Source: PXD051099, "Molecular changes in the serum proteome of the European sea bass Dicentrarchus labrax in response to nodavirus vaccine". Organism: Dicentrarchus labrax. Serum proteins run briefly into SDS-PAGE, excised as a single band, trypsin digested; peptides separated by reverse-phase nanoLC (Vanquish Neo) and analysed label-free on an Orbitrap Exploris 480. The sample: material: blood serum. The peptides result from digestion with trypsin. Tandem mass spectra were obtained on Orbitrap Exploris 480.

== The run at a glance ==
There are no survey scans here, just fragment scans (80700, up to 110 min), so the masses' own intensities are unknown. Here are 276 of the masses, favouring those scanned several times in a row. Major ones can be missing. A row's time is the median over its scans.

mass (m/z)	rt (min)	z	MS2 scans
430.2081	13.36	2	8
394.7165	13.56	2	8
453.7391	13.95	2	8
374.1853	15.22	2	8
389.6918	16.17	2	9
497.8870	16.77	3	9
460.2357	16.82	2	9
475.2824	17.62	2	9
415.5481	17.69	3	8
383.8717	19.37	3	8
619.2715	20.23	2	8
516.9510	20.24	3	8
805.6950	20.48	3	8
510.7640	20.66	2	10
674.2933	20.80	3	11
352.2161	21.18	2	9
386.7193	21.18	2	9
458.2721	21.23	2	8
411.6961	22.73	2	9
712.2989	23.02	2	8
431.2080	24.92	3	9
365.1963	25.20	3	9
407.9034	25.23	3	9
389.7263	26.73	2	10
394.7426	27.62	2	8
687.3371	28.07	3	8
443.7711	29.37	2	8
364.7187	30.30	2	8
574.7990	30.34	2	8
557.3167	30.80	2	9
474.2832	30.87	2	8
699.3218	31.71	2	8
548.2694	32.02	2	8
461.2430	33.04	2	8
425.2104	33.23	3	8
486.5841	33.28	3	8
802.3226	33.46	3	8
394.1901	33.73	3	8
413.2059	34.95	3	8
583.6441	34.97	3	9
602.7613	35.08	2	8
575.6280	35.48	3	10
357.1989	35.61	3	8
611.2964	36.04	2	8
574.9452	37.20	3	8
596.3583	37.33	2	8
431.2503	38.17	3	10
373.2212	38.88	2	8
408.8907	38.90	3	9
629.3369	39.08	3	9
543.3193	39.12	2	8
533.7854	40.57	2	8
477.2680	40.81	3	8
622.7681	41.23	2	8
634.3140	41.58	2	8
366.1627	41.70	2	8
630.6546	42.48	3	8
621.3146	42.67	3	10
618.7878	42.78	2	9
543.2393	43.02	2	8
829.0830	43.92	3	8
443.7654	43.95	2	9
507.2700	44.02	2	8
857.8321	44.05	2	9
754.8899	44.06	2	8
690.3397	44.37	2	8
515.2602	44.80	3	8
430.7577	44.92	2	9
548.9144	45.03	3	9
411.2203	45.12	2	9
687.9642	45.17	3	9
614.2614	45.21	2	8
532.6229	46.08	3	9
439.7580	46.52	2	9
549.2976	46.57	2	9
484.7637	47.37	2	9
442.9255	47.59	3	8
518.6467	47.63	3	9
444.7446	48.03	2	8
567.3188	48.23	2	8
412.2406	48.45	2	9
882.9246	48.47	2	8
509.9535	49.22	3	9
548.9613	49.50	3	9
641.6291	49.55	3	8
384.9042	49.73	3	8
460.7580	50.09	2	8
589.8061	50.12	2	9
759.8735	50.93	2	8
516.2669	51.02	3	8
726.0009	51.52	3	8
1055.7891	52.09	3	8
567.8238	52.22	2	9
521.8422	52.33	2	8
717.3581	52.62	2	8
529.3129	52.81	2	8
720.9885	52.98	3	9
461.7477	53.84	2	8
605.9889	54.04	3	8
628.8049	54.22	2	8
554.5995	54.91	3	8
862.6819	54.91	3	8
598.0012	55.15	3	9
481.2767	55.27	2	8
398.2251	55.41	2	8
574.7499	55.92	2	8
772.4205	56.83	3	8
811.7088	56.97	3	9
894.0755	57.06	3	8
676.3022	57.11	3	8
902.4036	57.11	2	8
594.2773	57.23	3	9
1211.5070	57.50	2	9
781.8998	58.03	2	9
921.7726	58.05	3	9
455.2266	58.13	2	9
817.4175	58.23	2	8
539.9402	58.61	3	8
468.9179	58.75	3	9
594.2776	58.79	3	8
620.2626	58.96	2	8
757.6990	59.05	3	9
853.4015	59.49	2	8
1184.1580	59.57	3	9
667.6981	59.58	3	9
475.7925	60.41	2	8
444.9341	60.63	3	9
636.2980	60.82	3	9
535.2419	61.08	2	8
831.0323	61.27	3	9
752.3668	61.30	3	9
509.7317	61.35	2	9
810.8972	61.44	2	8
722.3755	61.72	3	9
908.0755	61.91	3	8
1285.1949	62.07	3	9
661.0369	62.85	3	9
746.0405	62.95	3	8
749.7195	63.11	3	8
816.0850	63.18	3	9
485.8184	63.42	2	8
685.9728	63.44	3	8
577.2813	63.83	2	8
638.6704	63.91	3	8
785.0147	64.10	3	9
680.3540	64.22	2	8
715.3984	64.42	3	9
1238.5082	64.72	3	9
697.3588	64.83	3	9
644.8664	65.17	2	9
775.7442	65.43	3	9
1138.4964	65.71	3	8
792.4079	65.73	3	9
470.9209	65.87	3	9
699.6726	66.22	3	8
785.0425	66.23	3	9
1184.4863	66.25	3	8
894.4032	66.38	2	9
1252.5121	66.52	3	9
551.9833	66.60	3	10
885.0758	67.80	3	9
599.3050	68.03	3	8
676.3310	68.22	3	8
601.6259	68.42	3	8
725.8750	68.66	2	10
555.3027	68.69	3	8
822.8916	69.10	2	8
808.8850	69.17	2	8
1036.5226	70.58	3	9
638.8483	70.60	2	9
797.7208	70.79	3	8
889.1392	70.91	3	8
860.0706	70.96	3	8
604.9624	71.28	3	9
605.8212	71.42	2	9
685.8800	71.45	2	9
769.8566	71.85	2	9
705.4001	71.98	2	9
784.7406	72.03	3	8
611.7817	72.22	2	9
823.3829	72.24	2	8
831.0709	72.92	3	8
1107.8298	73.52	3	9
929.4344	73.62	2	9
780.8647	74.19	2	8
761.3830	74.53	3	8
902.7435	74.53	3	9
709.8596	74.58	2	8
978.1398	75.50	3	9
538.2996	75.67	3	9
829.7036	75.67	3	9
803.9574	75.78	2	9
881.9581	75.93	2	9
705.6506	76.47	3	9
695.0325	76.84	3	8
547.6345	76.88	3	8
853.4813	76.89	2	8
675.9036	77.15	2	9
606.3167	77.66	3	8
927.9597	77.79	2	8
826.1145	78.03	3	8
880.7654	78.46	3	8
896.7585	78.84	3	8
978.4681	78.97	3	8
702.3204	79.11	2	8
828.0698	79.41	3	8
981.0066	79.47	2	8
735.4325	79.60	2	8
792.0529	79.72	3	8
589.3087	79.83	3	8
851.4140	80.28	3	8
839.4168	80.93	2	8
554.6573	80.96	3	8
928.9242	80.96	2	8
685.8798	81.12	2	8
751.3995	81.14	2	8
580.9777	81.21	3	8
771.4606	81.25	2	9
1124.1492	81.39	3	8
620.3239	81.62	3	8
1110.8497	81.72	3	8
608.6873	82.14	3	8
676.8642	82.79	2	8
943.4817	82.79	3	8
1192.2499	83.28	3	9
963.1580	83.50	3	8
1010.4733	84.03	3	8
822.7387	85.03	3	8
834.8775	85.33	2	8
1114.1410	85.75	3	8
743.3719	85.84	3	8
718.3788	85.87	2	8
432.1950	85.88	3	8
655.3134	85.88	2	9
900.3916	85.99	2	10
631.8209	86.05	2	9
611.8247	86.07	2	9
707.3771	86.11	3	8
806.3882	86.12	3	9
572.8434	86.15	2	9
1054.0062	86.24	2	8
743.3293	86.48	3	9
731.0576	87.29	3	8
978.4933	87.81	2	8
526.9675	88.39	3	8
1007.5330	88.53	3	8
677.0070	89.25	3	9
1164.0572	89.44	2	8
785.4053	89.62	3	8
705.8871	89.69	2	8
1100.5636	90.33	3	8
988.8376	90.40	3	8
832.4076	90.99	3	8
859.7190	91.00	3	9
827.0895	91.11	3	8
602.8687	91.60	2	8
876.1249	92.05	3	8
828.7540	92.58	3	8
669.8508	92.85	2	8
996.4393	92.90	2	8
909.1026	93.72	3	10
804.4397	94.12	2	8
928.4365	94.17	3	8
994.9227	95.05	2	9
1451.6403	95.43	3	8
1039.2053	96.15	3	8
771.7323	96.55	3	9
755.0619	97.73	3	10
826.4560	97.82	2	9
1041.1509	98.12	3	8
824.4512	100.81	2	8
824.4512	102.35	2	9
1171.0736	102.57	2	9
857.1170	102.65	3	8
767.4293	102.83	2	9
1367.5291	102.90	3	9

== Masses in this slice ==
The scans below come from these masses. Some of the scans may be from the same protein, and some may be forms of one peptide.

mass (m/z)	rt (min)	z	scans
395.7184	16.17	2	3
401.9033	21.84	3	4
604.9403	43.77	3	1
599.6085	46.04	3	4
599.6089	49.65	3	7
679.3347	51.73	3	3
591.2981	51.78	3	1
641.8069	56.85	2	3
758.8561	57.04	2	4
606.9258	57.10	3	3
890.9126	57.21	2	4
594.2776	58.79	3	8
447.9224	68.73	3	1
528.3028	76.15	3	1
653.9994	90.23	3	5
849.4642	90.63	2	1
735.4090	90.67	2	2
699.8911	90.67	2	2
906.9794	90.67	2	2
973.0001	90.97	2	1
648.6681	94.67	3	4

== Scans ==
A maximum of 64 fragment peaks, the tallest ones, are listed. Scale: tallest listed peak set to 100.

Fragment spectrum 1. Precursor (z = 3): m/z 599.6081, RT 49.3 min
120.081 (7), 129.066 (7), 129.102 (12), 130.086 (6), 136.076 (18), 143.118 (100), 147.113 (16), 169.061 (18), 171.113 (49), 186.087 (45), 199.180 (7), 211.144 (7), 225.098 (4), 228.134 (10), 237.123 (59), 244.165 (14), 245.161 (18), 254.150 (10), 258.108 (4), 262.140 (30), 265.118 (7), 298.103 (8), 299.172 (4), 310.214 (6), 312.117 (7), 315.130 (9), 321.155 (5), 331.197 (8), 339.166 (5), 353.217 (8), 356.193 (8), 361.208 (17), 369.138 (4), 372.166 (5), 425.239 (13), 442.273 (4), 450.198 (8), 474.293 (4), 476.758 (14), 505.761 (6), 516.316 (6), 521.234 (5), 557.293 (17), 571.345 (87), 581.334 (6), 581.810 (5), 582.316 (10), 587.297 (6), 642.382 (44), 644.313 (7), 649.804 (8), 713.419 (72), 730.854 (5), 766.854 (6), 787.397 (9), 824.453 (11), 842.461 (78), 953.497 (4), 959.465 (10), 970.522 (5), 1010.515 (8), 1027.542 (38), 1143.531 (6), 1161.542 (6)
Marked peaks: 237.123 is a2 | 136.076 is immonium Y | 557.293 is y5 | 147.113 is y1 | 244.165 is y2 | 129.102 is y1-H2O | 959.465 is y9 | 331.197 is y3 | 649.804 is y11++ | 120.081 is immonium F | 265.118 is b2 | 766.854 is y13++ | 1161.542 is y10 | 1143.531 is y10-H2O | 130.086 is y1-NH3
Best match: TYFSHW(ox)SDLSPESPK
Conf.: 0.75
From: a variant or close relative of Globin domain-containing protein (LOC127357144, A0A8P4KR17), if the peptide is right

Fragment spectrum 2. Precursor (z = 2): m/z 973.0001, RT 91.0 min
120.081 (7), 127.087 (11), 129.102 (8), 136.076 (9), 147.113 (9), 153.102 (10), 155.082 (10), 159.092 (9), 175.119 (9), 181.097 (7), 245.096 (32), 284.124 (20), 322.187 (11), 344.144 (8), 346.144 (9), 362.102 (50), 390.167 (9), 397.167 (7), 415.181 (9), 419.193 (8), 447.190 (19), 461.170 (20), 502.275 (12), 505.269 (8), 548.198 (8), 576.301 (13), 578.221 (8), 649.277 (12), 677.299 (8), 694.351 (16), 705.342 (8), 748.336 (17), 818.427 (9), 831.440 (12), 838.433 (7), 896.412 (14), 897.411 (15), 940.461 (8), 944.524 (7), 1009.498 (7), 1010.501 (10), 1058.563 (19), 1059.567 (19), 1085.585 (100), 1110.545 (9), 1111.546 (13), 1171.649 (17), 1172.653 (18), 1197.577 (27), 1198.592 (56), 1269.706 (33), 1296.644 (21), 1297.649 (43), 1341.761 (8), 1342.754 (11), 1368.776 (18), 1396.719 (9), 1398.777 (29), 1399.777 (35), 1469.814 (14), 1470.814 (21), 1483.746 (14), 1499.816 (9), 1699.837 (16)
Marked peaks: 362.102 is b3 | 1399.777 is y13 iso1 | 1398.777 is y13 | 1470.814 is y14 iso1 | 1059.567 is y9 iso1 | 1058.563 is y9 | 1172.653 is y10 iso1 | 1171.649 is y10 | 1469.814 is y14 | 831.440 is y7 | 502.275 is y4 | 1342.754 is y12 iso1 | 147.113 is y1 | 1341.761 is y12 | 129.102 is y1-H2O | 944.524 is y8 | 120.081 is immonium F
Best match: MDDLAGGLINLSELHAFK selected as M+1
Conf.: 0.99
From: a variant or close relative of Globin domain-containing protein (LOC127357144, A0A8P4KR17)

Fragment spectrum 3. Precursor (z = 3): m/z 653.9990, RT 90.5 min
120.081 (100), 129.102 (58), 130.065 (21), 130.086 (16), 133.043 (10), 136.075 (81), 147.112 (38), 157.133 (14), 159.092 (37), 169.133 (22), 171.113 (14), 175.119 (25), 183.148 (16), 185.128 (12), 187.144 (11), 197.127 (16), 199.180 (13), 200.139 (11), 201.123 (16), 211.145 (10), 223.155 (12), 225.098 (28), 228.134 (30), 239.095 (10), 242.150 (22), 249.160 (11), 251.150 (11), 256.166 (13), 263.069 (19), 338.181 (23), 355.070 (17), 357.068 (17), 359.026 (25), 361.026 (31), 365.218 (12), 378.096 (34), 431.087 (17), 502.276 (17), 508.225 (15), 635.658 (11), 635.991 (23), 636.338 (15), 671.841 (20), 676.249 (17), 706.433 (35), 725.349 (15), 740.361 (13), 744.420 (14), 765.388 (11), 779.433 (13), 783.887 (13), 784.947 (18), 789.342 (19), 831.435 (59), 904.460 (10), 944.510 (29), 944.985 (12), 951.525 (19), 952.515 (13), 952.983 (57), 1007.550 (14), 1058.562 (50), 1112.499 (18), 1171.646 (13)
Marked peaks: 120.081 is immonium F | 831.435 is y7 | 129.102 is y1-H2O | 1058.562 is y9 | 147.112 is y1 | 378.096 is b3 | 228.134 is internal GGL | 944.510 is y8 | 242.150 is internal LAG | 263.069 is b2 | 789.342 is b8 | 502.276 is y4 | 130.086 is y1-NH3 | 725.349 is b8-CH4SO | 1171.646 is y10 | 365.218 is y3
Best match: M(ox)DDLAGGLINLSELHAFK
Conf.: 0.99
From: a variant or close relative of Globin domain-containing protein (LOC127357144, A0A8P4KR17)

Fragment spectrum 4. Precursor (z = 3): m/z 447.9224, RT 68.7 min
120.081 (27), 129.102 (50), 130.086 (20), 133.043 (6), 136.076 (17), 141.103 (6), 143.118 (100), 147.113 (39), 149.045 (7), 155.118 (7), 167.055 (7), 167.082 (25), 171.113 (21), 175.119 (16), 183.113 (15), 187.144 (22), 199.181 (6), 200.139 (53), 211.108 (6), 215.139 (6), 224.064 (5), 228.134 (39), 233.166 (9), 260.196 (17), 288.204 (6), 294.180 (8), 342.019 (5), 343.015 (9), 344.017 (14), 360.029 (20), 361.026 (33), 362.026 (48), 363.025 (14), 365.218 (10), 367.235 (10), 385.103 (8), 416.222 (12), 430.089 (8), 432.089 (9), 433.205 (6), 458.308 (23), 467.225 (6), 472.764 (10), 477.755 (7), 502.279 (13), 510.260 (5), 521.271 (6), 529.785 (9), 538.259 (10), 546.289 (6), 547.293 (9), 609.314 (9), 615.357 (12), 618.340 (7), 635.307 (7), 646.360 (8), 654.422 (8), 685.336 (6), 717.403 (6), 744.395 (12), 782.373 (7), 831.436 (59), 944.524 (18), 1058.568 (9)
Against scan 3, the neutral mass is about 618.23 Da lighter. The peaks in common include that scan's y1, y3, y4, y7, y8 and y9. Moved by the same mass: scan 3's b8 to 171.113 (b2 here).
Marked peaks: 143.118 is a2 | 831.436 is y7 | 129.102 is y1-H2O | 147.113 is y1 | 120.081 is immonium F | 171.113 is b2 | 130.086 is y1-NH3 | 944.524 is y8 | 183.113 is y3++ | 502.279 is y4 | 416.222 is y7++ | 615.357 is y5 | 472.764 is y8++ | 365.218 is y3 | 529.785 is y9++ | 1058.568 is y9 | 294.180 is y2 | 467.225 is internal SELH | 521.271 is y9-NH3++
Best match: GLINLSELHAFK
Conf.: 0.99
From: a variant or close relative of Globin domain-containing protein (LOC127357144, A0A8P4KR17)

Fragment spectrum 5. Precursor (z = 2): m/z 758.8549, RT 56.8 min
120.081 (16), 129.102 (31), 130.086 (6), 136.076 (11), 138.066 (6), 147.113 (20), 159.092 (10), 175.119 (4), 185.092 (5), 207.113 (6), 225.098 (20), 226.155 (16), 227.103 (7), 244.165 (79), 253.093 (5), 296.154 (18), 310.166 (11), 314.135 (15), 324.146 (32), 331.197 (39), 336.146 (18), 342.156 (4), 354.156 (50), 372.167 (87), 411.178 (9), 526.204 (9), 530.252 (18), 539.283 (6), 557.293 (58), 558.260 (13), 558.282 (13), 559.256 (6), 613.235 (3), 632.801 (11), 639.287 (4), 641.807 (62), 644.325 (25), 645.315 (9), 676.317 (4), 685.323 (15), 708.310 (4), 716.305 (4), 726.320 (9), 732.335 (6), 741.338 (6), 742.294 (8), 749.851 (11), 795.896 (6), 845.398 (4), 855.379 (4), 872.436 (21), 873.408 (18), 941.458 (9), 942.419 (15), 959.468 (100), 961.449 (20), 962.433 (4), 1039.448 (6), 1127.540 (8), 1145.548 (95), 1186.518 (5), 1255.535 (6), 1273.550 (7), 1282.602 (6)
Marked peaks: 959.468 is y9 | 1145.548 is y10 | 372.167 is b3 | 244.165 is y2 | 641.807 is y11++ | 557.293 is y5 | 354.156 is b3-H2O | 331.197 is y3 | 324.146 is internal HW | 129.102 is y1-H2O | 644.325 is y6 | 872.436 is y8 | 147.113 is y1 | 225.098 is internal SH | 120.081 is immonium F | 226.155 is y2-H2O | 942.419 is b8-H2O | 685.323 is y12++ | 314.135 is internal SPE | 749.851 is p-H2O++ | 632.801 is y11-H2O++ | 159.092 is immonium W | 941.458 is y9-H2O | 411.178 is internal SHW | 526.204 is internal HWSD | 742.294 is b6-H2O | 1127.540 is y10-H2O | 1273.550 is b11 | 227.103 is internal PE | 130.086 is y1-NH3 | 1255.535 is b11-H2O | 539.283 is y5-H2O | 207.113 is a2 | 1282.602 is y11 | 1186.518 is b10 | 185.092 is internal SP | 855.379 is b7-H2O | 676.317 is y12-H2O++
Best match: FSHWSDLSPESPK
Conf.: 0.99
From: a variant or close relative of Globin domain-containing protein (LOC127357144, A0A8P4KR17)

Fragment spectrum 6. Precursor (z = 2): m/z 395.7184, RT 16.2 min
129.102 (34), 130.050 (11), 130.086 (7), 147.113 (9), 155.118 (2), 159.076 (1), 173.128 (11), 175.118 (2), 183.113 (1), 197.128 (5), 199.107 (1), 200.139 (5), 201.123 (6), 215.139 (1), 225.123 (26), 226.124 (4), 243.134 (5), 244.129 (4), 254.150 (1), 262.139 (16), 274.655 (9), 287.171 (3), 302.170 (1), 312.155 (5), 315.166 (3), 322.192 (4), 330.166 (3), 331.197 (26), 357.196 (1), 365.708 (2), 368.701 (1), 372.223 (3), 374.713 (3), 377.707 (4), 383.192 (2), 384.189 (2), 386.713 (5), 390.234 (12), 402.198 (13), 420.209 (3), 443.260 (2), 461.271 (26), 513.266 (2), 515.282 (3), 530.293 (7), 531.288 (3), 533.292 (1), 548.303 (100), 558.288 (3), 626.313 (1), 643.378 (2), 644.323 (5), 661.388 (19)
Marked peaks: 548.303 is y5 | 129.102 is y1-H2O | 461.271 is y4 | 225.123 is b2-H2O | 331.197 is y6++ | 661.388 is y6 | 262.139 is y2 | 402.198 is internal SAKD | 390.234 is y3 | 173.128 is internal LS-CO | 130.050 is b1 | 274.655 is y5++ | 147.113 is y1 | 130.086 is y1-NH3 | 530.293 is y5-H2O | 201.123 is internal LS | 200.139 is internal AK | 243.134 is b2 | 386.713 is p-H2O++ | 644.323 is b6 | 312.155 is b3-H2O | 244.129 is y2-H2O | 322.192 is y6-H2O++ | 372.223 is y3-H2O | 287.171 is internal SAK | 315.166 is internal AKD | 330.166 is b3 | 443.260 is y4-H2O | 643.378 is y6-H2O | 383.192 is b4-H2O | 183.113 is internal LS-H2O | 215.139 is a2 | 626.313 is b6-H2O | 302.170 is a3 | 159.076 is internal SA
Best match: (ac)-SLSAKDK
Conf.: 0.99
From: a variant or close relative of Globin domain-containing protein (LOC127357144, A0A8P4KR17)

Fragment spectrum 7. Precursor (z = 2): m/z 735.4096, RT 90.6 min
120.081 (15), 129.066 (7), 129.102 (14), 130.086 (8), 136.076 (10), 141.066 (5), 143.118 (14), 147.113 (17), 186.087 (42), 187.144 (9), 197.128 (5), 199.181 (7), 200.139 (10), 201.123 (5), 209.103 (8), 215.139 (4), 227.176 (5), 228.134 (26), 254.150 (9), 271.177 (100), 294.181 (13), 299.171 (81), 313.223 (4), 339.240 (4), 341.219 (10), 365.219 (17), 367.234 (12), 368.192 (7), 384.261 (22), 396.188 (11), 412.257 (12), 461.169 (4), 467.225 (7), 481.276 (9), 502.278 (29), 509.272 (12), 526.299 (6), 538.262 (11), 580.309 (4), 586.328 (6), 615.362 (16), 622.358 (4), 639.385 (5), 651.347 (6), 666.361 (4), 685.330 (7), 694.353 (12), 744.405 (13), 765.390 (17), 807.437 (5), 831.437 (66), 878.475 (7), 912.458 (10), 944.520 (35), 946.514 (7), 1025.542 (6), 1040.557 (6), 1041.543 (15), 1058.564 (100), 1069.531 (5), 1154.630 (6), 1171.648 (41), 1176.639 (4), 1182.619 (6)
Relative to scan 4, this peptide measures about 128.06 Da heavier. The peaks in common include that scan's y1, y2, y3, y4, y5, y7, y8 and y9. Shifted by that mass: that scan's b2 to 299.171 (b4 here).
Marked peaks: 271.177 is a4 | 1058.564 is y9 | 299.171 is b4 | 831.437 is y7 | 186.087 is b3 | 1171.648 is y10 | 944.520 is y8 | 502.278 is y4 | 228.134 is internal IN | 384.261 is a5 | 147.113 is y1 | 365.219 is y3 | 615.362 is y5 | 120.081 is immonium F | 1041.543 is y9-NH3 | 129.102 is y1-H2O | 294.181 is y2 | 744.405 is y6 | 509.272 is b6-NH3 | 412.257 is b5 | 341.219 is internal LIN | 200.139 is internal IN-CO | 209.103 is internal HA | 130.086 is y1-NH3 | 199.181 is internal LI-CO | 129.066 is b2 | 467.225 is internal SELH | 586.328 is y10++ | 526.299 is b6 | 1040.557 is y9-H2O | 1154.630 is y10-NH3 | 639.385 is b7 | 201.123 is internal LS | 227.176 is internal LI | 622.358 is b7-NH3 | 1176.639 is b12 | 580.309 is b12-NH3++
Best match: AGGLINLSELHAFK
Conf.: 0.99
From: a variant or close relative of Globin domain-containing protein (LOC127357144, A0A8P4KR17)

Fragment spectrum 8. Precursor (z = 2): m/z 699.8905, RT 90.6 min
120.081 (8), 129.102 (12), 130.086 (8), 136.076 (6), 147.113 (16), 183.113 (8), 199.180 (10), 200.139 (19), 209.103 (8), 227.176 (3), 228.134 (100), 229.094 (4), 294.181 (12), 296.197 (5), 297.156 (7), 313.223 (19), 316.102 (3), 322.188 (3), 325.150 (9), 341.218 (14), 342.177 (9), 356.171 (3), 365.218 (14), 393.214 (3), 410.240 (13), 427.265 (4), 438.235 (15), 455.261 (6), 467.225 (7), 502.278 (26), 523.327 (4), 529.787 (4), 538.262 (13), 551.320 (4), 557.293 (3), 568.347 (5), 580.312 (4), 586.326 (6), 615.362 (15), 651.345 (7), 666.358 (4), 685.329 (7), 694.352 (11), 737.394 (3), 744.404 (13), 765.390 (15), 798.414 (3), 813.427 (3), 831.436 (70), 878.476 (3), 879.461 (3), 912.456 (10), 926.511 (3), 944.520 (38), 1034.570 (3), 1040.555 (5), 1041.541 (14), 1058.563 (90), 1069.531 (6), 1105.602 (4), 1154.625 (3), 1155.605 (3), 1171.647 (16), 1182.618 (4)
Compared with scan 4, the neutral mass is about 57.02 Da heavier. The peaks in common include that scan's y2, y3, y4, y5, y7, y8, y9 and y9++. Shifted by that mass: that scan's b2 to 228.134 (b3 here).
Marked peaks: 228.134 is b3 | 1058.563 is y9 | 831.436 is y7 | 944.520 is y8 | 502.278 is y4 | 200.139 is a3 | 313.223 is a4 | 1171.647 is y10 | 147.113 is y1 | 438.235 is b5-NH3 | 615.362 is y5 | 341.218 is b4 | 365.218 is y3 | 1041.541 is y9-NH3 | 744.404 is y6 | 129.102 is y1-H2O | 294.181 is y2 | 199.180 is internal LI-CO | 209.103 is internal HA | 120.081 is immonium F | 130.086 is y1-NH3 | 467.225 is internal SELH | 455.261 is b5 | 586.326 is y10++ | 568.347 is b6 | 1040.555 is y9-H2O | 551.320 is b6-NH3 | 529.787 is y9++ | 427.265 is a5 | 1105.602 is b11 | 813.427 is y7-H2O | 227.176 is internal LI | 356.171 is internal HAF | 322.188 is internal LHA | 1034.570 is b10 | 926.511 is y8-H2O | 1154.625 is y10-NH3
Best match: GGLINLSELHAFK
Conf.: 0.99
From: a variant or close relative of Globin domain-containing protein (LOC127357144, A0A8P4KR17)

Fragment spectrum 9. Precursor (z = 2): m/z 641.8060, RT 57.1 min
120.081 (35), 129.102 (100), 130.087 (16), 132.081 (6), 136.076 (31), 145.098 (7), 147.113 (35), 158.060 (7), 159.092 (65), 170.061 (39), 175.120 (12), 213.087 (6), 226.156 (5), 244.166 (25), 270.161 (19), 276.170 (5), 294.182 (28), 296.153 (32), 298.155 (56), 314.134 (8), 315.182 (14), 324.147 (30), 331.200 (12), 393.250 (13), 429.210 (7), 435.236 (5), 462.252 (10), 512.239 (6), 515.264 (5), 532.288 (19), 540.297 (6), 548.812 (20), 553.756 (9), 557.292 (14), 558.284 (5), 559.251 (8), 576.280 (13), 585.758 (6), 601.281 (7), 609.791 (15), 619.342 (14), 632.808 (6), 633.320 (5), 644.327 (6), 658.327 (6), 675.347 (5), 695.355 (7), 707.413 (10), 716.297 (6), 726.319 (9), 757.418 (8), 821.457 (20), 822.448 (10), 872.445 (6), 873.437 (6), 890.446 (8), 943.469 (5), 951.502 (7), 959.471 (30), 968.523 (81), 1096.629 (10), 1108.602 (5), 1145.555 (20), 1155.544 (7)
Compared with scan 5, the neutral mass is about 234.10 Da lighter. Recurring here: that scan's y1, y2, y3, y5, y6, y8, y9 and y10.
Marked peaks: 129.102 is y1-H2O | 159.092 is immonium W | 147.113 is y1 | 296.153 is a2 | 959.471 is y9 | 324.147 is b2 | 244.166 is y2 | 1145.555 is y10 | 130.087 is y1-NH3 | 557.292 is y5 | 331.200 is y3 | 726.319 is b6 | 757.418 is y7 | 314.134 is internal SPE | 632.808 is p-H2O++ | 872.445 is y8 | 644.327 is y6 | 226.156 is y2-H2O
Best match: HWSDLSPESPK
Conf.: 0.99
From: a variant or close relative of Globin domain-containing protein (LOC127357144, A0A8P4KR17)

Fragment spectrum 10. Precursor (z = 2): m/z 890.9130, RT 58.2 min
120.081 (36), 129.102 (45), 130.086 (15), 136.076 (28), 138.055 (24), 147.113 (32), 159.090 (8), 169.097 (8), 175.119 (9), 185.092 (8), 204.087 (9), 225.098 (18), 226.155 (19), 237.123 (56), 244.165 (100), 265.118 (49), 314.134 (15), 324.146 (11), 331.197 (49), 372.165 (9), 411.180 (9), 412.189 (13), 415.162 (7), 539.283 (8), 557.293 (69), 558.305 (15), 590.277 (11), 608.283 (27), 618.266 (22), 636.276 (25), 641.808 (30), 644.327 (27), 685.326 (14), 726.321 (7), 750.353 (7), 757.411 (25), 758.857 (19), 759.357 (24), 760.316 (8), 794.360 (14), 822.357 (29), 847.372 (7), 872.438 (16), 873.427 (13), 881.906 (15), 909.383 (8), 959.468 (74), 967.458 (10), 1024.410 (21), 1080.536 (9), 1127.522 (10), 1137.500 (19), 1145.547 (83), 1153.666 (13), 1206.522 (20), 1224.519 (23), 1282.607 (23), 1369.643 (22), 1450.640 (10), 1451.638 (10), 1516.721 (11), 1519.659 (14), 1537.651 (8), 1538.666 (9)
Against scan 5, this peptide measures about 264.12 Da heavier. The peaks in common include that scan's y5, y6, y8, y9, y10, y11, y11++ and y12++. Shifted by that mass: scan 5's b3 to 636.276 (b5 here), b10 to 1450.640 (b12 here), b11 to 1537.651 (b13 here).
Marked peaks: 244.165 is y2 | 1145.547 is y10 | 959.468 is y9 | 557.293 is y5 | 237.123 is a2 | 265.118 is b2 | 331.197 is y3 | 129.102 is y1-H2O | 120.081 is immonium F | 147.113 is y1 | 641.808 is y11++ | 822.357 is b6 | 136.076 is immonium Y | 608.283 is a5 | 644.327 is y6 | 757.411 is y7 | 636.276 is b5 | 759.357 is y13++ iso1 | 1282.607 is y11 | 1224.519 is b10 | 618.266 is b5-H2O | 1369.643 is y12 | 1024.410 is b8 | 1206.522 is b10-H2O | 758.857 is y13++ | 226.155 is y2-H2O | 1137.500 is b9 | 225.098 is internal SH | 872.438 is y8 | 314.134 is internal SPE | 130.086 is y1-NH3 | 881.906 is p-H2O++ | 794.360 is a6 | 1519.659 is b13-H2O | 685.326 is y12++ | 412.189 is b3 | 1516.721 is y13 | 324.146 is internal HW | 1451.638 is b12 iso1 | 1450.640 is b12 | 372.165 is internal FSH | 1538.666 is b13 iso1 | 411.180 is internal SHW | 909.383 is b7 | 1537.651 is b13 | 159.090 is immonium W | 185.092 is internal SP | 539.283 is y5-H2O | 750.353 is y13-NH3++
Best match: TYFSHWSDLSPESPK
Conf.: 0.99
From: a variant or close relative of Globin domain-containing protein (LOC127357144, A0A8P4KR17)

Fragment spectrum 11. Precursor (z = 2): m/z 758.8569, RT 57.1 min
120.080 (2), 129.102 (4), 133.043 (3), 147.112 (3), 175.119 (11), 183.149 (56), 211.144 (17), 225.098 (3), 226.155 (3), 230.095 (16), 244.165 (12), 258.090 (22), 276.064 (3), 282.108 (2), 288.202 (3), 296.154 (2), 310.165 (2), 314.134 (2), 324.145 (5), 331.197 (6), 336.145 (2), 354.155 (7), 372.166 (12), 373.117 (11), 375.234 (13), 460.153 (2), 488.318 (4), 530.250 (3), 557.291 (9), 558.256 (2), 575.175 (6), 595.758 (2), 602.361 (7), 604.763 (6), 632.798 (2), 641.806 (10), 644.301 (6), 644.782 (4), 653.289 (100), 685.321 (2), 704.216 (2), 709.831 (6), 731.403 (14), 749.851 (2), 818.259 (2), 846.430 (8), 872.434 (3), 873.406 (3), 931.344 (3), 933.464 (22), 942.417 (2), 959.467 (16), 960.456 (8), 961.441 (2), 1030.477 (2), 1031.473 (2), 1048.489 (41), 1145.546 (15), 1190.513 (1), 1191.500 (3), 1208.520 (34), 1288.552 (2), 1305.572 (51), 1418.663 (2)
Same precursor as scan 5 and at about the same time. Recurring here: that scan's y2, y3, y5, y8, y9, y10, y11++ and y12++.
Marked peaks: 959.467 is y9 | 1145.546 is y10 | 244.165 is y2 | 372.166 is b3 | 641.806 is y11++ | 557.291 is y5 | 354.155 is b3-H2O | 331.197 is y3 | 129.102 is y1-H2O | 872.434 is y8 | 147.112 is y1 | 226.155 is y2-H2O | 685.321 is y12++ | 120.080 is immonium F | 942.417 is b8-H2O | 749.851 is p-H2O++ | 632.798 is y11-H2O++
Best match: FSHWSDLSPESPK
Conf.: 0.99
From: a variant or close relative of Globin domain-containing protein (LOC127357144, A0A8P4KR17)

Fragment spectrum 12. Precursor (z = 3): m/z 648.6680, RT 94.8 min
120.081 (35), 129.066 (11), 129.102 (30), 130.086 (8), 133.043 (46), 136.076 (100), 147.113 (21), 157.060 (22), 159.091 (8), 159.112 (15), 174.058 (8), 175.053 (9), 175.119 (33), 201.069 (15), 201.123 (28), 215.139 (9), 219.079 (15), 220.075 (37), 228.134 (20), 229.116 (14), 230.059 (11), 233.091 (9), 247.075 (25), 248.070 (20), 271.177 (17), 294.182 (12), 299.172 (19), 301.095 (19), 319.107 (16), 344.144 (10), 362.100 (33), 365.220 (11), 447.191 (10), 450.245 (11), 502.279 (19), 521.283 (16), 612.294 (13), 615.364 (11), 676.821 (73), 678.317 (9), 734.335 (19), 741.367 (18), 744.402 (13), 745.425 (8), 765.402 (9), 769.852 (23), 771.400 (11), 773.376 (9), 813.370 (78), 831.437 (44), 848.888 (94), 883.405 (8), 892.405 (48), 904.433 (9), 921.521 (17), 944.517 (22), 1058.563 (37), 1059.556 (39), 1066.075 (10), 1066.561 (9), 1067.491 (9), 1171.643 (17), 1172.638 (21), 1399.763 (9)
Compared with scan 3, the neutral mass is about 15.99 Da lighter. The peaks in common include scan 3's y1, y3, y4, y7, y8, y9 and y10. Moved by the same mass: that scan's b2 to 247.075, b3 to 362.100.
Marked peaks: 831.437 is y7 | 1058.563 is y9 | 120.081 is immonium F | 362.100 is b3 | 129.102 is y1-H2O | 247.075 is b2 | 944.517 is y8 | 147.113 is y1 | 1172.638 is y10 iso1 | 228.134 is internal GGL | 299.172 is internal LAGG | 502.279 is y4 | 1171.643 is y10 | 219.079 is a2 | 744.402 is y6 | 294.182 is y2 | 365.220 is y3 | 615.364 is y5 | 344.144 is internal DDL | 130.086 is y1-NH3
Best match: MDDLAGGLINLSELHAFK
Conf.: 0.99
From: a variant or close relative of Globin domain-containing protein (LOC127357144, A0A8P4KR17)
Probable co-eluting peptide: C(cam)SASADERYYGYAGAFR (3+), giving 175.119 is y1 | 248.070 is b2 | 319.107 is b3 | 450.245 is y4 | 521.283 is y5 | 741.367 is y7 | 904.433 is y8 | 1067.491 is y9

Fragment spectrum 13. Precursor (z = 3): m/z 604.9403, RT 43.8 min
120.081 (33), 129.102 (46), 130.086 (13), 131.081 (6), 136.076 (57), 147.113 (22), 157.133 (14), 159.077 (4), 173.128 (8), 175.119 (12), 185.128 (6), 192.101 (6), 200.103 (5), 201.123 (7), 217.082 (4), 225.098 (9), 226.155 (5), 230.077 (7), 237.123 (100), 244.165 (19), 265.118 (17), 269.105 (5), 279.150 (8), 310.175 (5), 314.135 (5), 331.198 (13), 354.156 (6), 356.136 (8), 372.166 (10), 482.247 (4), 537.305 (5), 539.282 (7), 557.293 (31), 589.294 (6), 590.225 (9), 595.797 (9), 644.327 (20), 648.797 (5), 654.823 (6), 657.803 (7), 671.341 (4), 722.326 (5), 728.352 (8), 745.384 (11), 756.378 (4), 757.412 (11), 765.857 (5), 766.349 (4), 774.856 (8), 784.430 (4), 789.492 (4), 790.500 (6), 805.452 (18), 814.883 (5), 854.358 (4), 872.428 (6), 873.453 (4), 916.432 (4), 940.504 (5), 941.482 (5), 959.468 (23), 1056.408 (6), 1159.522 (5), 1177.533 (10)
Against scan 10, this peptide measures about 31.99 Da heavier. Shared peaks include that scan's y1, y2, y3, y5, y6, y7, y8 and y9. Shifted by that mass, divided by the ion's charge: that scan's b8 to 1056.408, y10 to 1177.533, y11++ to 657.803, y13++ to 774.856.
Marked peaks: 237.123 is a2 | 136.076 is immonium Y | 129.102 is y1-H2O | 120.081 is immonium F | 557.293 is y5 | 959.468 is y9 | 147.113 is y1 | 644.327 is y6 | 244.165 is y2 | 265.118 is b2 | 331.198 is y3 | 130.086 is y1-NH3 | 757.412 is y7 | 372.166 is internal FSH | 1177.533 is y10 | 225.098 is internal SH | 774.856 is y13++ | 173.128 is internal LS-CO | 279.150 is y5++ | 356.136 is internal HW(diox) | 201.123 is internal LS | 539.282 is y5-H2O | 657.803 is y11++ | 354.156 is internal FSH-H2O | 1056.408 is b8 | 872.428 is y8 | 1159.522 is y10-H2O | 648.797 is y11-H2O++ | 226.155 is y2-H2O | 314.135 is internal SPE | 217.082 is internal ES
Best match: TYFSHW(diox)SDLSPESPK
Conf.: 0.90
From: a variant or close relative of Globin domain-containing protein (LOC127357144, A0A8P4KR17)

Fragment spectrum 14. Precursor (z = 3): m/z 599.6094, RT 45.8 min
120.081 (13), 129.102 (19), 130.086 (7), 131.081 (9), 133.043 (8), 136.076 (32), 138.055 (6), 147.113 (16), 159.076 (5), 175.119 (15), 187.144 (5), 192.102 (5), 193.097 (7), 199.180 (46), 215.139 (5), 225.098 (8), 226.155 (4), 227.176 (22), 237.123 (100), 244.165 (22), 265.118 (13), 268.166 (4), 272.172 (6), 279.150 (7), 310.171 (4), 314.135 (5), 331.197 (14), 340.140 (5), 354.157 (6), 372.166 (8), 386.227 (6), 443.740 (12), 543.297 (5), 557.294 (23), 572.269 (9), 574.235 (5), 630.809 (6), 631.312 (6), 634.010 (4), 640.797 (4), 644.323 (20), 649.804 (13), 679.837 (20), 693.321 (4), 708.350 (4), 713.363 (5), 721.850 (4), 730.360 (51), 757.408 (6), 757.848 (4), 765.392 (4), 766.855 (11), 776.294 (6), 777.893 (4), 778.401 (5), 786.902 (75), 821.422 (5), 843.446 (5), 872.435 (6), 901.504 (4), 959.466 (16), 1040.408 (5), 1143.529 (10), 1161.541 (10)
Relative to scan 10, this peptide measures about 15.99 Da heavier. Shared peaks include scan 10's y1, y2, y3, y5, y6, y7, y8 and y9. Shifted by that mass, divided by the ion's charge: that scan's b8 to 1040.408, y10 to 1161.541, y11++ to 649.804, y12++ to 693.321, y13++ to 766.855.
Marked peaks: 237.123 is a2 | 136.076 is immonium Y | 557.294 is y5 | 244.165 is y2 | 644.323 is y6 | 129.102 is y1-H2O | 147.113 is y1 | 959.466 is y9 | 331.197 is y3 | 120.081 is immonium F | 265.118 is b2 | 649.804 is y11++ | 766.855 is y13++ | 1143.529 is y10-H2O | 1161.541 is y10 | 572.269 is y10-H2O++ | 372.166 is internal FSH | 225.098 is internal SH | 130.086 is y1-NH3 | 279.150 is y5++ | 757.408 is y7 | 354.157 is internal FSH-H2O | 872.435 is y8 | 1040.408 is b8 | 314.135 is internal SPE | 340.140 is internal HW(ox) | 757.848 is y13-H2O++ | 226.155 is y2-H2O | 693.321 is y12++ | 640.797 is y11-H2O++
Best match: TYFSHW(ox)SDLSPESPK
Conf.: 0.90
From: a variant or close relative of Globin domain-containing protein (LOC127357144, A0A8P4KR17)

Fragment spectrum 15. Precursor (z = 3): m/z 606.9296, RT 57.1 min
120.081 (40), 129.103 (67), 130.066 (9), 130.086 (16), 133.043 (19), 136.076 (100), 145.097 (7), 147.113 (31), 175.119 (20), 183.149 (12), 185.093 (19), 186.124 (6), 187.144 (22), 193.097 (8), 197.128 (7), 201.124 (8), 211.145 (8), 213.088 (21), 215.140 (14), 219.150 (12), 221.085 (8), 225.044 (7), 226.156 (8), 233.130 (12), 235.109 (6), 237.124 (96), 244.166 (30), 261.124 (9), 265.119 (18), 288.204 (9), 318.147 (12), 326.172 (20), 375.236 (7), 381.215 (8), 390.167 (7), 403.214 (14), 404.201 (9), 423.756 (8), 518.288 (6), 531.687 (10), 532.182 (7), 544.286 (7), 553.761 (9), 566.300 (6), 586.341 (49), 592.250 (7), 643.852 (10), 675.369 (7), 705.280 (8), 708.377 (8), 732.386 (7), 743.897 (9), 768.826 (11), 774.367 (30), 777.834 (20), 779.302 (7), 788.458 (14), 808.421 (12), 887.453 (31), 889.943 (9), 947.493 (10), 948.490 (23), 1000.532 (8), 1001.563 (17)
Marked peaks: 136.076 is immonium Y | 237.124 is a2 | 129.103 is y1-H2O | 120.081 is immonium F | 147.113 is y1 | 244.166 is y2 | 777.834 is y13++ | 265.119 is b2 | 130.086 is y1-NH3 | 768.826 is y13-H2O++ | 531.687 is b8++ | 226.156 is y2-H2O | 592.250 is y10++ | 779.302 is b13-H2O++
Best match: TYFSHWSDLSPESPK + a potassium ion in place of a proton (+37.956 Da) (site open)
Conf.: 0.40
From: a variant or close relative of Globin domain-containing protein (LOC127357144, A0A8P4KR17), if the peptide is right

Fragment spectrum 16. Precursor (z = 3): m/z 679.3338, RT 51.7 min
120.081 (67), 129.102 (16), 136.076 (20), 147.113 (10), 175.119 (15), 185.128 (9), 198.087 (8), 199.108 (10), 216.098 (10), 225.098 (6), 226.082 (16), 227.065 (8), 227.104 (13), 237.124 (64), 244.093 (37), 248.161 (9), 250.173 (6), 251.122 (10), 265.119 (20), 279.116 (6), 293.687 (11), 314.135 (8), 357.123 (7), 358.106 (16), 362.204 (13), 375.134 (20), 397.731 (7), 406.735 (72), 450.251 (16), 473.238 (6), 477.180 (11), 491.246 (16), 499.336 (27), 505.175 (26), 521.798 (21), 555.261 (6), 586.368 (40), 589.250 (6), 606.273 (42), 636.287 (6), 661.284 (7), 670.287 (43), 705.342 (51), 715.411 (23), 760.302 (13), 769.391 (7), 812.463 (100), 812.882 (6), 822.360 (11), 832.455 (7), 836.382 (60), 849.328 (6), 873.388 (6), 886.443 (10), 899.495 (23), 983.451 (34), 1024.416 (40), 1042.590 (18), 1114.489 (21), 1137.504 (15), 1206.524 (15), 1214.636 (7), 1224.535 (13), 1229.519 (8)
Against scan 10, this peptide measures about 255.17 Da heavier. Shared peaks include scan 10's b2, b6, b8, b9 and b10. Moved by the same mass: scan 10's y2 to 499.336 (y4 here), y3 to 586.368 (y5 here), y5 to 812.463 (y7 here), y6 to 899.495 (y8 here), y9 to 1214.636 (y11 here).
Marked peaks: 812.463 is y7 | 406.735 is y7++ | 120.081 is immonium F | 237.124 is a2 | 586.368 is y5 | 1024.416 is b8 | 499.336 is y4 | 899.495 is y8 | 715.411 is y6 | 136.076 is immonium Y | 265.119 is b2 | 450.251 is y8++ | 1137.504 is b9 | 175.119 is y1 | 1206.524 is b10-H2O | 227.104 is internal PE | 1224.535 is b10 | 822.360 is b6 | 293.687 is y5++ | 886.443 is y15++ | 199.108 is internal PE-CO | 314.135 is internal SPE | 1214.636 is y11 | 397.731 is y7-H2O++ | 769.391 is y13++ | 225.098 is internal SH | 250.173 is y4++ | 873.388 is b15-NH3++
Best match: TYFSHWSDLSPESPKVR
Conf.: 0.99
From: a variant or close relative of Globin domain-containing protein (LOC127357144, A0A8P4KR17)
Probable co-eluting peptide: QDMFMVDENTK (2+), giving 147.113 is y1 | 244.093 is b2 | 248.161 is y2 | 362.204 is y3 | 375.134 is b3 | 491.246 is y4 | 606.273 is y5 | 705.342 is y6 | 836.382 is y7 | 983.451 is y8 | 1114.489 is y9 | 1229.519 is y10

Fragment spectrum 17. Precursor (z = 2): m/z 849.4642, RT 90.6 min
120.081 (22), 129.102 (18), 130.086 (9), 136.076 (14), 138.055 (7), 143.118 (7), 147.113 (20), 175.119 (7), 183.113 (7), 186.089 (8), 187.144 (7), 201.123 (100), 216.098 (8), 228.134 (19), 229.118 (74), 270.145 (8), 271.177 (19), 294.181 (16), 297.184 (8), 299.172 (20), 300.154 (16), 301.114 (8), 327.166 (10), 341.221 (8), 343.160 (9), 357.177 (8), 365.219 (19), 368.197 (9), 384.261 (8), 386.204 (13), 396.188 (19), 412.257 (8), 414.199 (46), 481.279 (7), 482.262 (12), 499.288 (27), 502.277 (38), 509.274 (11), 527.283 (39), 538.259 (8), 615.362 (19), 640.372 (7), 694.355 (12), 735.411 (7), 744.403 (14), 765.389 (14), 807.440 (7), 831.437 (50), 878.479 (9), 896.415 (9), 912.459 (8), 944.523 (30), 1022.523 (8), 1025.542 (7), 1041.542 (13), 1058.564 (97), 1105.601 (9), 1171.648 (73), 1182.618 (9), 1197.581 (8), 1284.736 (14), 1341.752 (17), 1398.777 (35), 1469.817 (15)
Against scan 7, this peptide measures about 228.11 Da heavier. Shared peaks include that scan's y3, y4, y5, y6, y7, y8, y9 and y10. Moved by the same mass: that scan's b2 to 357.177 (b4 here), b3 to 414.199 (b5 here), b4 to 527.283 (b6 here), b5 to 640.372 (b7 here).
Marked peaks: 201.123 is a2 | 1058.564 is y9 | 229.118 is b2 | 1171.648 is y10 | 831.437 is y7 | 414.199 is b5 | 527.283 is b6 | 502.277 is y4 | 1398.777 is y13 | 944.523 is y8 | 499.288 is a6 | 120.081 is immonium F | 147.113 is y1 | 299.172 is internal LAGG | 228.134 is internal IN | 365.219 is y3 | 615.362 is y5 | 396.188 is b5-H2O | 129.102 is y1-H2O | 1341.752 is y12 | 294.181 is y2 | 300.154 is b3 | 1469.817 is y14 | 1284.736 is y11 | 744.403 is y6 | 386.204 is a5 | 1041.542 is y9-NH3 | 509.274 is b6-H2O | 130.086 is y1-NH3 | 186.089 is internal AGG | 357.177 is b4 | 341.221 is internal LIN | 640.372 is b7 | 735.411 is y14++
Best match: DLAGGLINLSELHAFK
Conf.: 0.99
From: a variant or close relative of Globin domain-containing protein (LOC127357144, A0A8P4KR17)

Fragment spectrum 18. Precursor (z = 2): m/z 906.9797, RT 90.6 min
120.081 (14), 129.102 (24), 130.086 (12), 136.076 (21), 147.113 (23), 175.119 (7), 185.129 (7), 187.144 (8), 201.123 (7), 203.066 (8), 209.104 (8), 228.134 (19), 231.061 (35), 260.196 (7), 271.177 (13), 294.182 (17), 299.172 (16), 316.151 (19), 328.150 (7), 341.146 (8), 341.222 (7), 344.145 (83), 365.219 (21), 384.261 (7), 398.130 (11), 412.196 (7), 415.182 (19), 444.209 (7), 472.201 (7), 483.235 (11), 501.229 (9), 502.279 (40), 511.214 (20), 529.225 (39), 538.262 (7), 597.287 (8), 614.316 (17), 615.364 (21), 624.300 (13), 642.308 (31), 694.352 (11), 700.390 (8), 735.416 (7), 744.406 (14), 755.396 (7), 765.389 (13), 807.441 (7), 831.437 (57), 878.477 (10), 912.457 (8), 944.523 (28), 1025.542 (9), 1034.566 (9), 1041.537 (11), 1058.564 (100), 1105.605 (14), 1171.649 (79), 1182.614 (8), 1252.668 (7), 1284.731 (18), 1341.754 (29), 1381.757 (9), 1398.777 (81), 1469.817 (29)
Against scan 17, this peptide measures about 115.03 Da heavier. Recurring here: that scan's y8, y9, y10, y11, y12, y13, y14 and y14++. Moved by the same mass: scan 17's b2 to 344.145 (b3 here), b3 to 415.182 (b4 here), b4 to 472.201 (b5 here), b5 to 529.225 (b6 here), b6 to 642.308 (b7 here).
Marked peaks: 1058.564 is y9 | 344.145 is b3 | 1398.777 is y13 | 1171.649 is y10 | 831.437 is y7 | 502.279 is y4 | 529.225 is b6 | 231.061 is b2 | 642.308 is b7 | 1341.754 is y12 | 1469.817 is y14 | 944.523 is y8 | 129.102 is y1-H2O | 147.113 is y1 | 365.219 is y3 | 615.364 is y5 | 511.214 is b6-H2O | 415.182 is b4 | 316.151 is a3 | 228.134 is internal IN | 1284.731 is y11 | 294.182 is y2 | 614.316 is a7 | 299.172 is internal LAGG | 120.081 is immonium F | 744.406 is y6 | 624.300 is b7-H2O | 130.086 is y1-NH3 | 1041.537 is y9-NH3 | 1381.757 is y13-NH3 | 501.229 is a6 | 203.066 is a2 | 209.104 is internal HA | 735.416 is y14++ | 755.396 is b8 | 201.123 is internal LS | 341.222 is internal LIN | 472.201 is b5 | 185.129 is internal LA | 444.209 is a5
Best match: DDLAGGLINLSELHAFK
Conf.: 0.99
From: a variant or close relative of Globin domain-containing protein (LOC127357144, A0A8P4KR17)

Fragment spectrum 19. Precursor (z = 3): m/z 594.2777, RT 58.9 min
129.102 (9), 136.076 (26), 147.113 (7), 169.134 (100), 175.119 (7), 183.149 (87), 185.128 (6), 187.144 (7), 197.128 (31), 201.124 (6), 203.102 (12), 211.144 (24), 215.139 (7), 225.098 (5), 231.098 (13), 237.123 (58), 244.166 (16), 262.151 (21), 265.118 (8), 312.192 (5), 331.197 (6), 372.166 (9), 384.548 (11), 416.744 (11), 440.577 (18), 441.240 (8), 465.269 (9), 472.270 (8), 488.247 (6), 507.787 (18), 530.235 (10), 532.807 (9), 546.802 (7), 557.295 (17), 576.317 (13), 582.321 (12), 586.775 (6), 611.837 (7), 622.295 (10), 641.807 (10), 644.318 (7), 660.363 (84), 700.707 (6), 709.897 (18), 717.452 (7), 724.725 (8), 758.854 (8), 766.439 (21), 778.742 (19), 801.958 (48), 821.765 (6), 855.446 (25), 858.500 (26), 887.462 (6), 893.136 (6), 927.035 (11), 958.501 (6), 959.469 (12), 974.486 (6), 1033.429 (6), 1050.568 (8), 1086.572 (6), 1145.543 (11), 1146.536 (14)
Same neutral mass as scan 10, in a different charge state. Shared peaks include scan 10's y2, y3, y5, y6, y9, y10, y11++ and y13++.
Marked peaks: 237.123 is a2 | 136.076 is immonium Y | 557.295 is y5 | 244.166 is y2 | 1146.536 is y10 iso1 | 959.469 is y9 | 1145.543 is y10 | 641.807 is y11++ | 129.102 is y1-H2O | 758.854 is y13++ | 265.118 is b2 | 644.318 is y6 | 147.113 is y1 | 331.197 is y3
Best match: TYFSHWSDLSPESPK
Conf.: 0.99
From: a variant or close relative of Globin domain-containing protein (LOC127357144, A0A8P4KR17)

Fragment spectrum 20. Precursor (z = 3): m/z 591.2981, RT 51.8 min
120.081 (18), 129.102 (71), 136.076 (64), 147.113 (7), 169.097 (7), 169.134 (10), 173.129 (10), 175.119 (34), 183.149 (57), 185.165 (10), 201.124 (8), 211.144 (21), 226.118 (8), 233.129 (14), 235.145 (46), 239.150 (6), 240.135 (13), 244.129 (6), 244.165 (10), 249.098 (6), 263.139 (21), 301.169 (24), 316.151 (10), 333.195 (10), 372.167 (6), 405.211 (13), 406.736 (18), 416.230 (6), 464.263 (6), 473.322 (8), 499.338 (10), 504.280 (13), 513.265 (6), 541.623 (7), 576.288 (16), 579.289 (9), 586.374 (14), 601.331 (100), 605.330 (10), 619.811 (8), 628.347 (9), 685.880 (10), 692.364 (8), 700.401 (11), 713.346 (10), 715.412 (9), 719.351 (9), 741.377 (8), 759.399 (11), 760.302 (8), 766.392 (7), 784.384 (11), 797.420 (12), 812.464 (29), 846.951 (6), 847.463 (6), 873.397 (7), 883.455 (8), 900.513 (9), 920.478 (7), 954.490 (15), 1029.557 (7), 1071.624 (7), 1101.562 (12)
Compared with scan 11, the neutral mass is about 255.17 Da heavier. The peaks in common include scan 11's b3. Moved by the same mass: scan 11's y2 to 499.338 (y4 here), y3 to 586.374 (y5 here), y5 to 812.464 (y7 here).
Marked peaks: 175.119 is y1 | 812.464 is y7 | 406.736 is y7++ | 120.081 is immonium F | 586.374 is y5 | 499.338 is y4 | 715.412 is y6 | 760.302 is b6 | 873.397 is b7 | 513.265 is y13+++ | 372.167 is b3
Best match: FSHWSDLSPESPKVR
Conf.: 0.99
From: a variant or close relative of Globin domain-containing protein (LOC127357144, A0A8P4KR17)

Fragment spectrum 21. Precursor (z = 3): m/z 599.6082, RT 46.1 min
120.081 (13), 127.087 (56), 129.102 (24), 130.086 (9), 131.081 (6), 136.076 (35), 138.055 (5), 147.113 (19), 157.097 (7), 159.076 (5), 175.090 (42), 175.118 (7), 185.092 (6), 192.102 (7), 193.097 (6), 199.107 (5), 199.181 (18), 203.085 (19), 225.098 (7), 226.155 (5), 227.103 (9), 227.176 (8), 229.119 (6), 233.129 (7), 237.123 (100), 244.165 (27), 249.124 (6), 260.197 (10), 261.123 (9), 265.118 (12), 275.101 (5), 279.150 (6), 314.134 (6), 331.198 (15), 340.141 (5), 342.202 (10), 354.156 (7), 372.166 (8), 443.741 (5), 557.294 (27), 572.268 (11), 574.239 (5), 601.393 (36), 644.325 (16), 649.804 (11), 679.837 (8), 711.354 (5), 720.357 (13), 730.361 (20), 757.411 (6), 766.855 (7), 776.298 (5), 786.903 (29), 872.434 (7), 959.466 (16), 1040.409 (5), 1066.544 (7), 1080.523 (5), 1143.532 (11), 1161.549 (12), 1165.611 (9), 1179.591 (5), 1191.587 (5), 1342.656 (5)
Same precursor as scan 14 and at about the same time. Shared peaks include scan 14's y5++, y6, y7, y8, y9, y10, y11++ and y13++.
Marked peaks: 237.123 is a2 | 136.076 is immonium Y | 244.165 is y2 | 557.294 is y5 | 129.102 is y1-H2O | 147.113 is y1 | 959.466 is y9 | 644.325 is y6 | 331.198 is y3 | 120.081 is immonium F | 1161.549 is y10 | 265.118 is b2 | 649.804 is y11++ | 1143.532 is y10-H2O | 572.268 is y10-H2O++ | 227.103 is internal PE | 130.086 is y1-NH3 | 372.166 is internal FSH | 225.098 is internal SH | 157.097 is y3-H2O++ | 766.855 is y13++ | 354.156 is internal FSH-H2O | 872.434 is y8 | 279.150 is y5++ | 757.411 is y7 | 185.092 is internal SP | 314.134 is internal SPE | 229.119 is internal DL | 340.141 is internal HW(ox) | 226.155 is y2-H2O | 1040.409 is b8 | 199.107 is internal PE-CO | 574.239 is internal FSHW(ox)
Best match: TYFSHW(ox)SDLSPESPK
Conf.: 0.90
From: a variant or close relative of Globin domain-containing protein (LOC127357144, A0A8P4KR17)

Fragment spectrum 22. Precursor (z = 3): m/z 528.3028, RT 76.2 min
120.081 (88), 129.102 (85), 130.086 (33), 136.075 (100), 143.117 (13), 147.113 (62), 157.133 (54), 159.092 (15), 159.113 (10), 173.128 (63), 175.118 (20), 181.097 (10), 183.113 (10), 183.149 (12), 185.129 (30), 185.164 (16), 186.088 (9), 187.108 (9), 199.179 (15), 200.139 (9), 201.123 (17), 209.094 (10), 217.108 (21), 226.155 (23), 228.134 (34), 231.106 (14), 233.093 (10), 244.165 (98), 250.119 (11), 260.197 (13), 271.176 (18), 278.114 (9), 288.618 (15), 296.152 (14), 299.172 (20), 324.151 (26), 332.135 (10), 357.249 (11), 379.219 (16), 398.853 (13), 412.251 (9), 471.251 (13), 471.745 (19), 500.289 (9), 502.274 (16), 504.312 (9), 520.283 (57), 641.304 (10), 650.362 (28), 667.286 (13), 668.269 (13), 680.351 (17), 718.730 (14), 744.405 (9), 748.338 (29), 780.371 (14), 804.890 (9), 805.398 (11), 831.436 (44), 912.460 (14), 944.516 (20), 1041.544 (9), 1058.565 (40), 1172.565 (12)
Against scan 7, this peptide measures about 113.08 Da heavier. Shared peaks include scan 7's y1, y4, y6, y7, y8 and y9. Moved by the same mass: scan 7's b3 to 299.172 (b4 here), b4 to 412.251 (b5 here).
Marked peaks: 120.081 is immonium F | 129.102 is y1-H2O | 147.113 is y1 | 157.133 is a2 | 831.436 is y7 | 1058.565 is y9 | 228.134 is internal GGL | 130.086 is y1-NH3 | 185.129 is b2 | 299.172 is b4 | 944.516 is y8 | 271.176 is a4 | 502.274 is y4 | 183.113 is y3++ | 186.088 is internal AGG | 744.405 is y6 | 412.251 is b5 | 1041.544 is y9-NH3
Best match: LAGGLINLSELHAFK
Conf.: 0.99
From: a variant or close relative of Globin domain-containing protein (LOC127357144, A0A8P4KR17)

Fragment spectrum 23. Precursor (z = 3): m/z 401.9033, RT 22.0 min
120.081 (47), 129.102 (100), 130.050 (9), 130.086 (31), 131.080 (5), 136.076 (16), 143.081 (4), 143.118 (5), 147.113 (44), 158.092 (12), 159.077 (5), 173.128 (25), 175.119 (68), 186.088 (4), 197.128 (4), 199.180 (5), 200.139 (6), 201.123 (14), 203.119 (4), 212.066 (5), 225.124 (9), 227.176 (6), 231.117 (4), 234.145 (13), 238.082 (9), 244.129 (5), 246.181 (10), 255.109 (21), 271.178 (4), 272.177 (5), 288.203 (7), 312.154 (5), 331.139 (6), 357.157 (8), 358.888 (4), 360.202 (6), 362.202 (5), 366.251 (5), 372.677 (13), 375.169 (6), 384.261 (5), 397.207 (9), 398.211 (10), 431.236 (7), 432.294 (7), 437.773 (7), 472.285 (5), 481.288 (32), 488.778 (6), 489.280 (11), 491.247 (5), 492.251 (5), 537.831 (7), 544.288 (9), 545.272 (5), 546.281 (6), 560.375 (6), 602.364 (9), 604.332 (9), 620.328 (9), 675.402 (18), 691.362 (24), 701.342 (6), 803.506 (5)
Relative to scan 6, this peptide measures about 413.27 Da heavier. Recurring here: scan 6's b1 and y1. Moved by the same mass, divided by the ion's charge: that scan's y2 to 675.402 (y6 here), y3 to 803.506 (y7 here), y5++ to 481.288 (y9++ here), y6++ to 537.831 (y10++ here).
Marked peaks: 129.102 is y1-H2O | 147.113 is y1 | 481.288 is y9++ | 130.086 is y1-NH3 | 173.128 is y3++ | 675.402 is y6 | 246.181 is y2 | 225.124 is b2-H2O | 130.050 is b1 | 437.773 is y8++ | 537.831 is y10++ | 560.375 is y5 | 472.285 is y9-H2O++ | 312.154 is b3-H2O | 272.177 is y5-NH3++ | 803.506 is y7 | 358.888 is y10+++
Best match: (ac)-SLSAKDKSVVK
Conf.: 0.99
From: a variant or close relative of Globin domain-containing protein (LOC127357144, A0A8P4KR17)

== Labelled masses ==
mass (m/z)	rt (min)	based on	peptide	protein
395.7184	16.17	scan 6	(ac)-SLSAKDK	a variant or close relative of Globin domain-containing protein (A0A8P4KR17)
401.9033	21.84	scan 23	(ac)-SLSAKDKSVVK	a variant or close relative of Globin domain-containing protein (A0A8P4KR17)
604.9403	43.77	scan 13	TYFSHW(diox)SDLSPESPK	a variant or close relative of Globin domain-containing protein (A0A8P4KR17)
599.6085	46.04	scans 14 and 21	TYFSHW(ox)SDLSPESPK	a variant or close relative of Globin domain-containing protein (A0A8P4KR17)
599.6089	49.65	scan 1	TYFSHW(ox)SDLSPESPK (uncertain)	a variant or close relative of Globin domain-containing protein (A0A8P4KR17), if the peptide is right
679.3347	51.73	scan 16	TYFSHWSDLSPESPKVR	a variant or close relative of Globin domain-containing protein (A0A8P4KR17)
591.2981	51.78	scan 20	FSHWSDLSPESPKVR	a variant or close relative of Globin domain-containing protein (A0A8P4KR17)
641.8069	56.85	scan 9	HWSDLSPESPK	a variant or close relative of Globin domain-containing protein (A0A8P4KR17)
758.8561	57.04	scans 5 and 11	FSHWSDLSPESPK	a variant or close relative of Globin domain-containing protein (A0A8P4KR17)
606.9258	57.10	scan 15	TYFSHWSDLSPESPK with a potassium ion in place of a proton (+37.956 Da); the site is not settled (only a guess)	a variant or close relative of Globin domain-containing protein (A0A8P4KR17), if the peptide is right
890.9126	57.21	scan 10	TYFSHWSDLSPESPK	a variant or close relative of Globin domain-containing protein (A0A8P4KR17)
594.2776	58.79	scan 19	TYFSHWSDLSPESPK	a variant or close relative of Globin domain-containing protein (A0A8P4KR17)
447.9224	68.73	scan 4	GLINLSELHAFK	a variant or close relative of Globin domain-containing protein (A0A8P4KR17)
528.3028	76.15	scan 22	LAGGLINLSELHAFK	a variant or close relative of Globin domain-containing protein (A0A8P4KR17)
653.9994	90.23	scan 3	M(ox)DDLAGGLINLSELHAFK	a variant or close relative of Globin domain-containing protein (A0A8P4KR17)
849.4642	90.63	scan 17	DLAGGLINLSELHAFK	a variant or close relative of Globin domain-containing protein (A0A8P4KR17)
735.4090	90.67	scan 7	AGGLINLSELHAFK	a variant or close relative of Globin domain-containing protein (A0A8P4KR17)
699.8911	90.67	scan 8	GGLINLSELHAFK	a variant or close relative of Globin domain-containing protein (A0A8P4KR17)
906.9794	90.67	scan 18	DDLAGGLINLSELHAFK	a variant or close relative of Globin domain-containing protein (A0A8P4KR17)
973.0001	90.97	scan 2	MDDLAGGLINLSELHAFK selected as M+1	a variant or close relative of Globin domain-containing protein (A0A8P4KR17)
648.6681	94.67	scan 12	MDDLAGGLINLSELHAFK	a variant or close relative of Globin domain-containing protein (A0A8P4KR17)

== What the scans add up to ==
- Scans 2, 3, 4, 5, 6, 7, 8, 9, 10, 11, 12, 13, 14, 16, 17, 18, 19, 20, 21, 22 and 23: 14 peptides of Globin domain-containing protein (LOC127357144, A0A8P4KR17) or of its close relatives. Scans 1 and 15 may belong here too.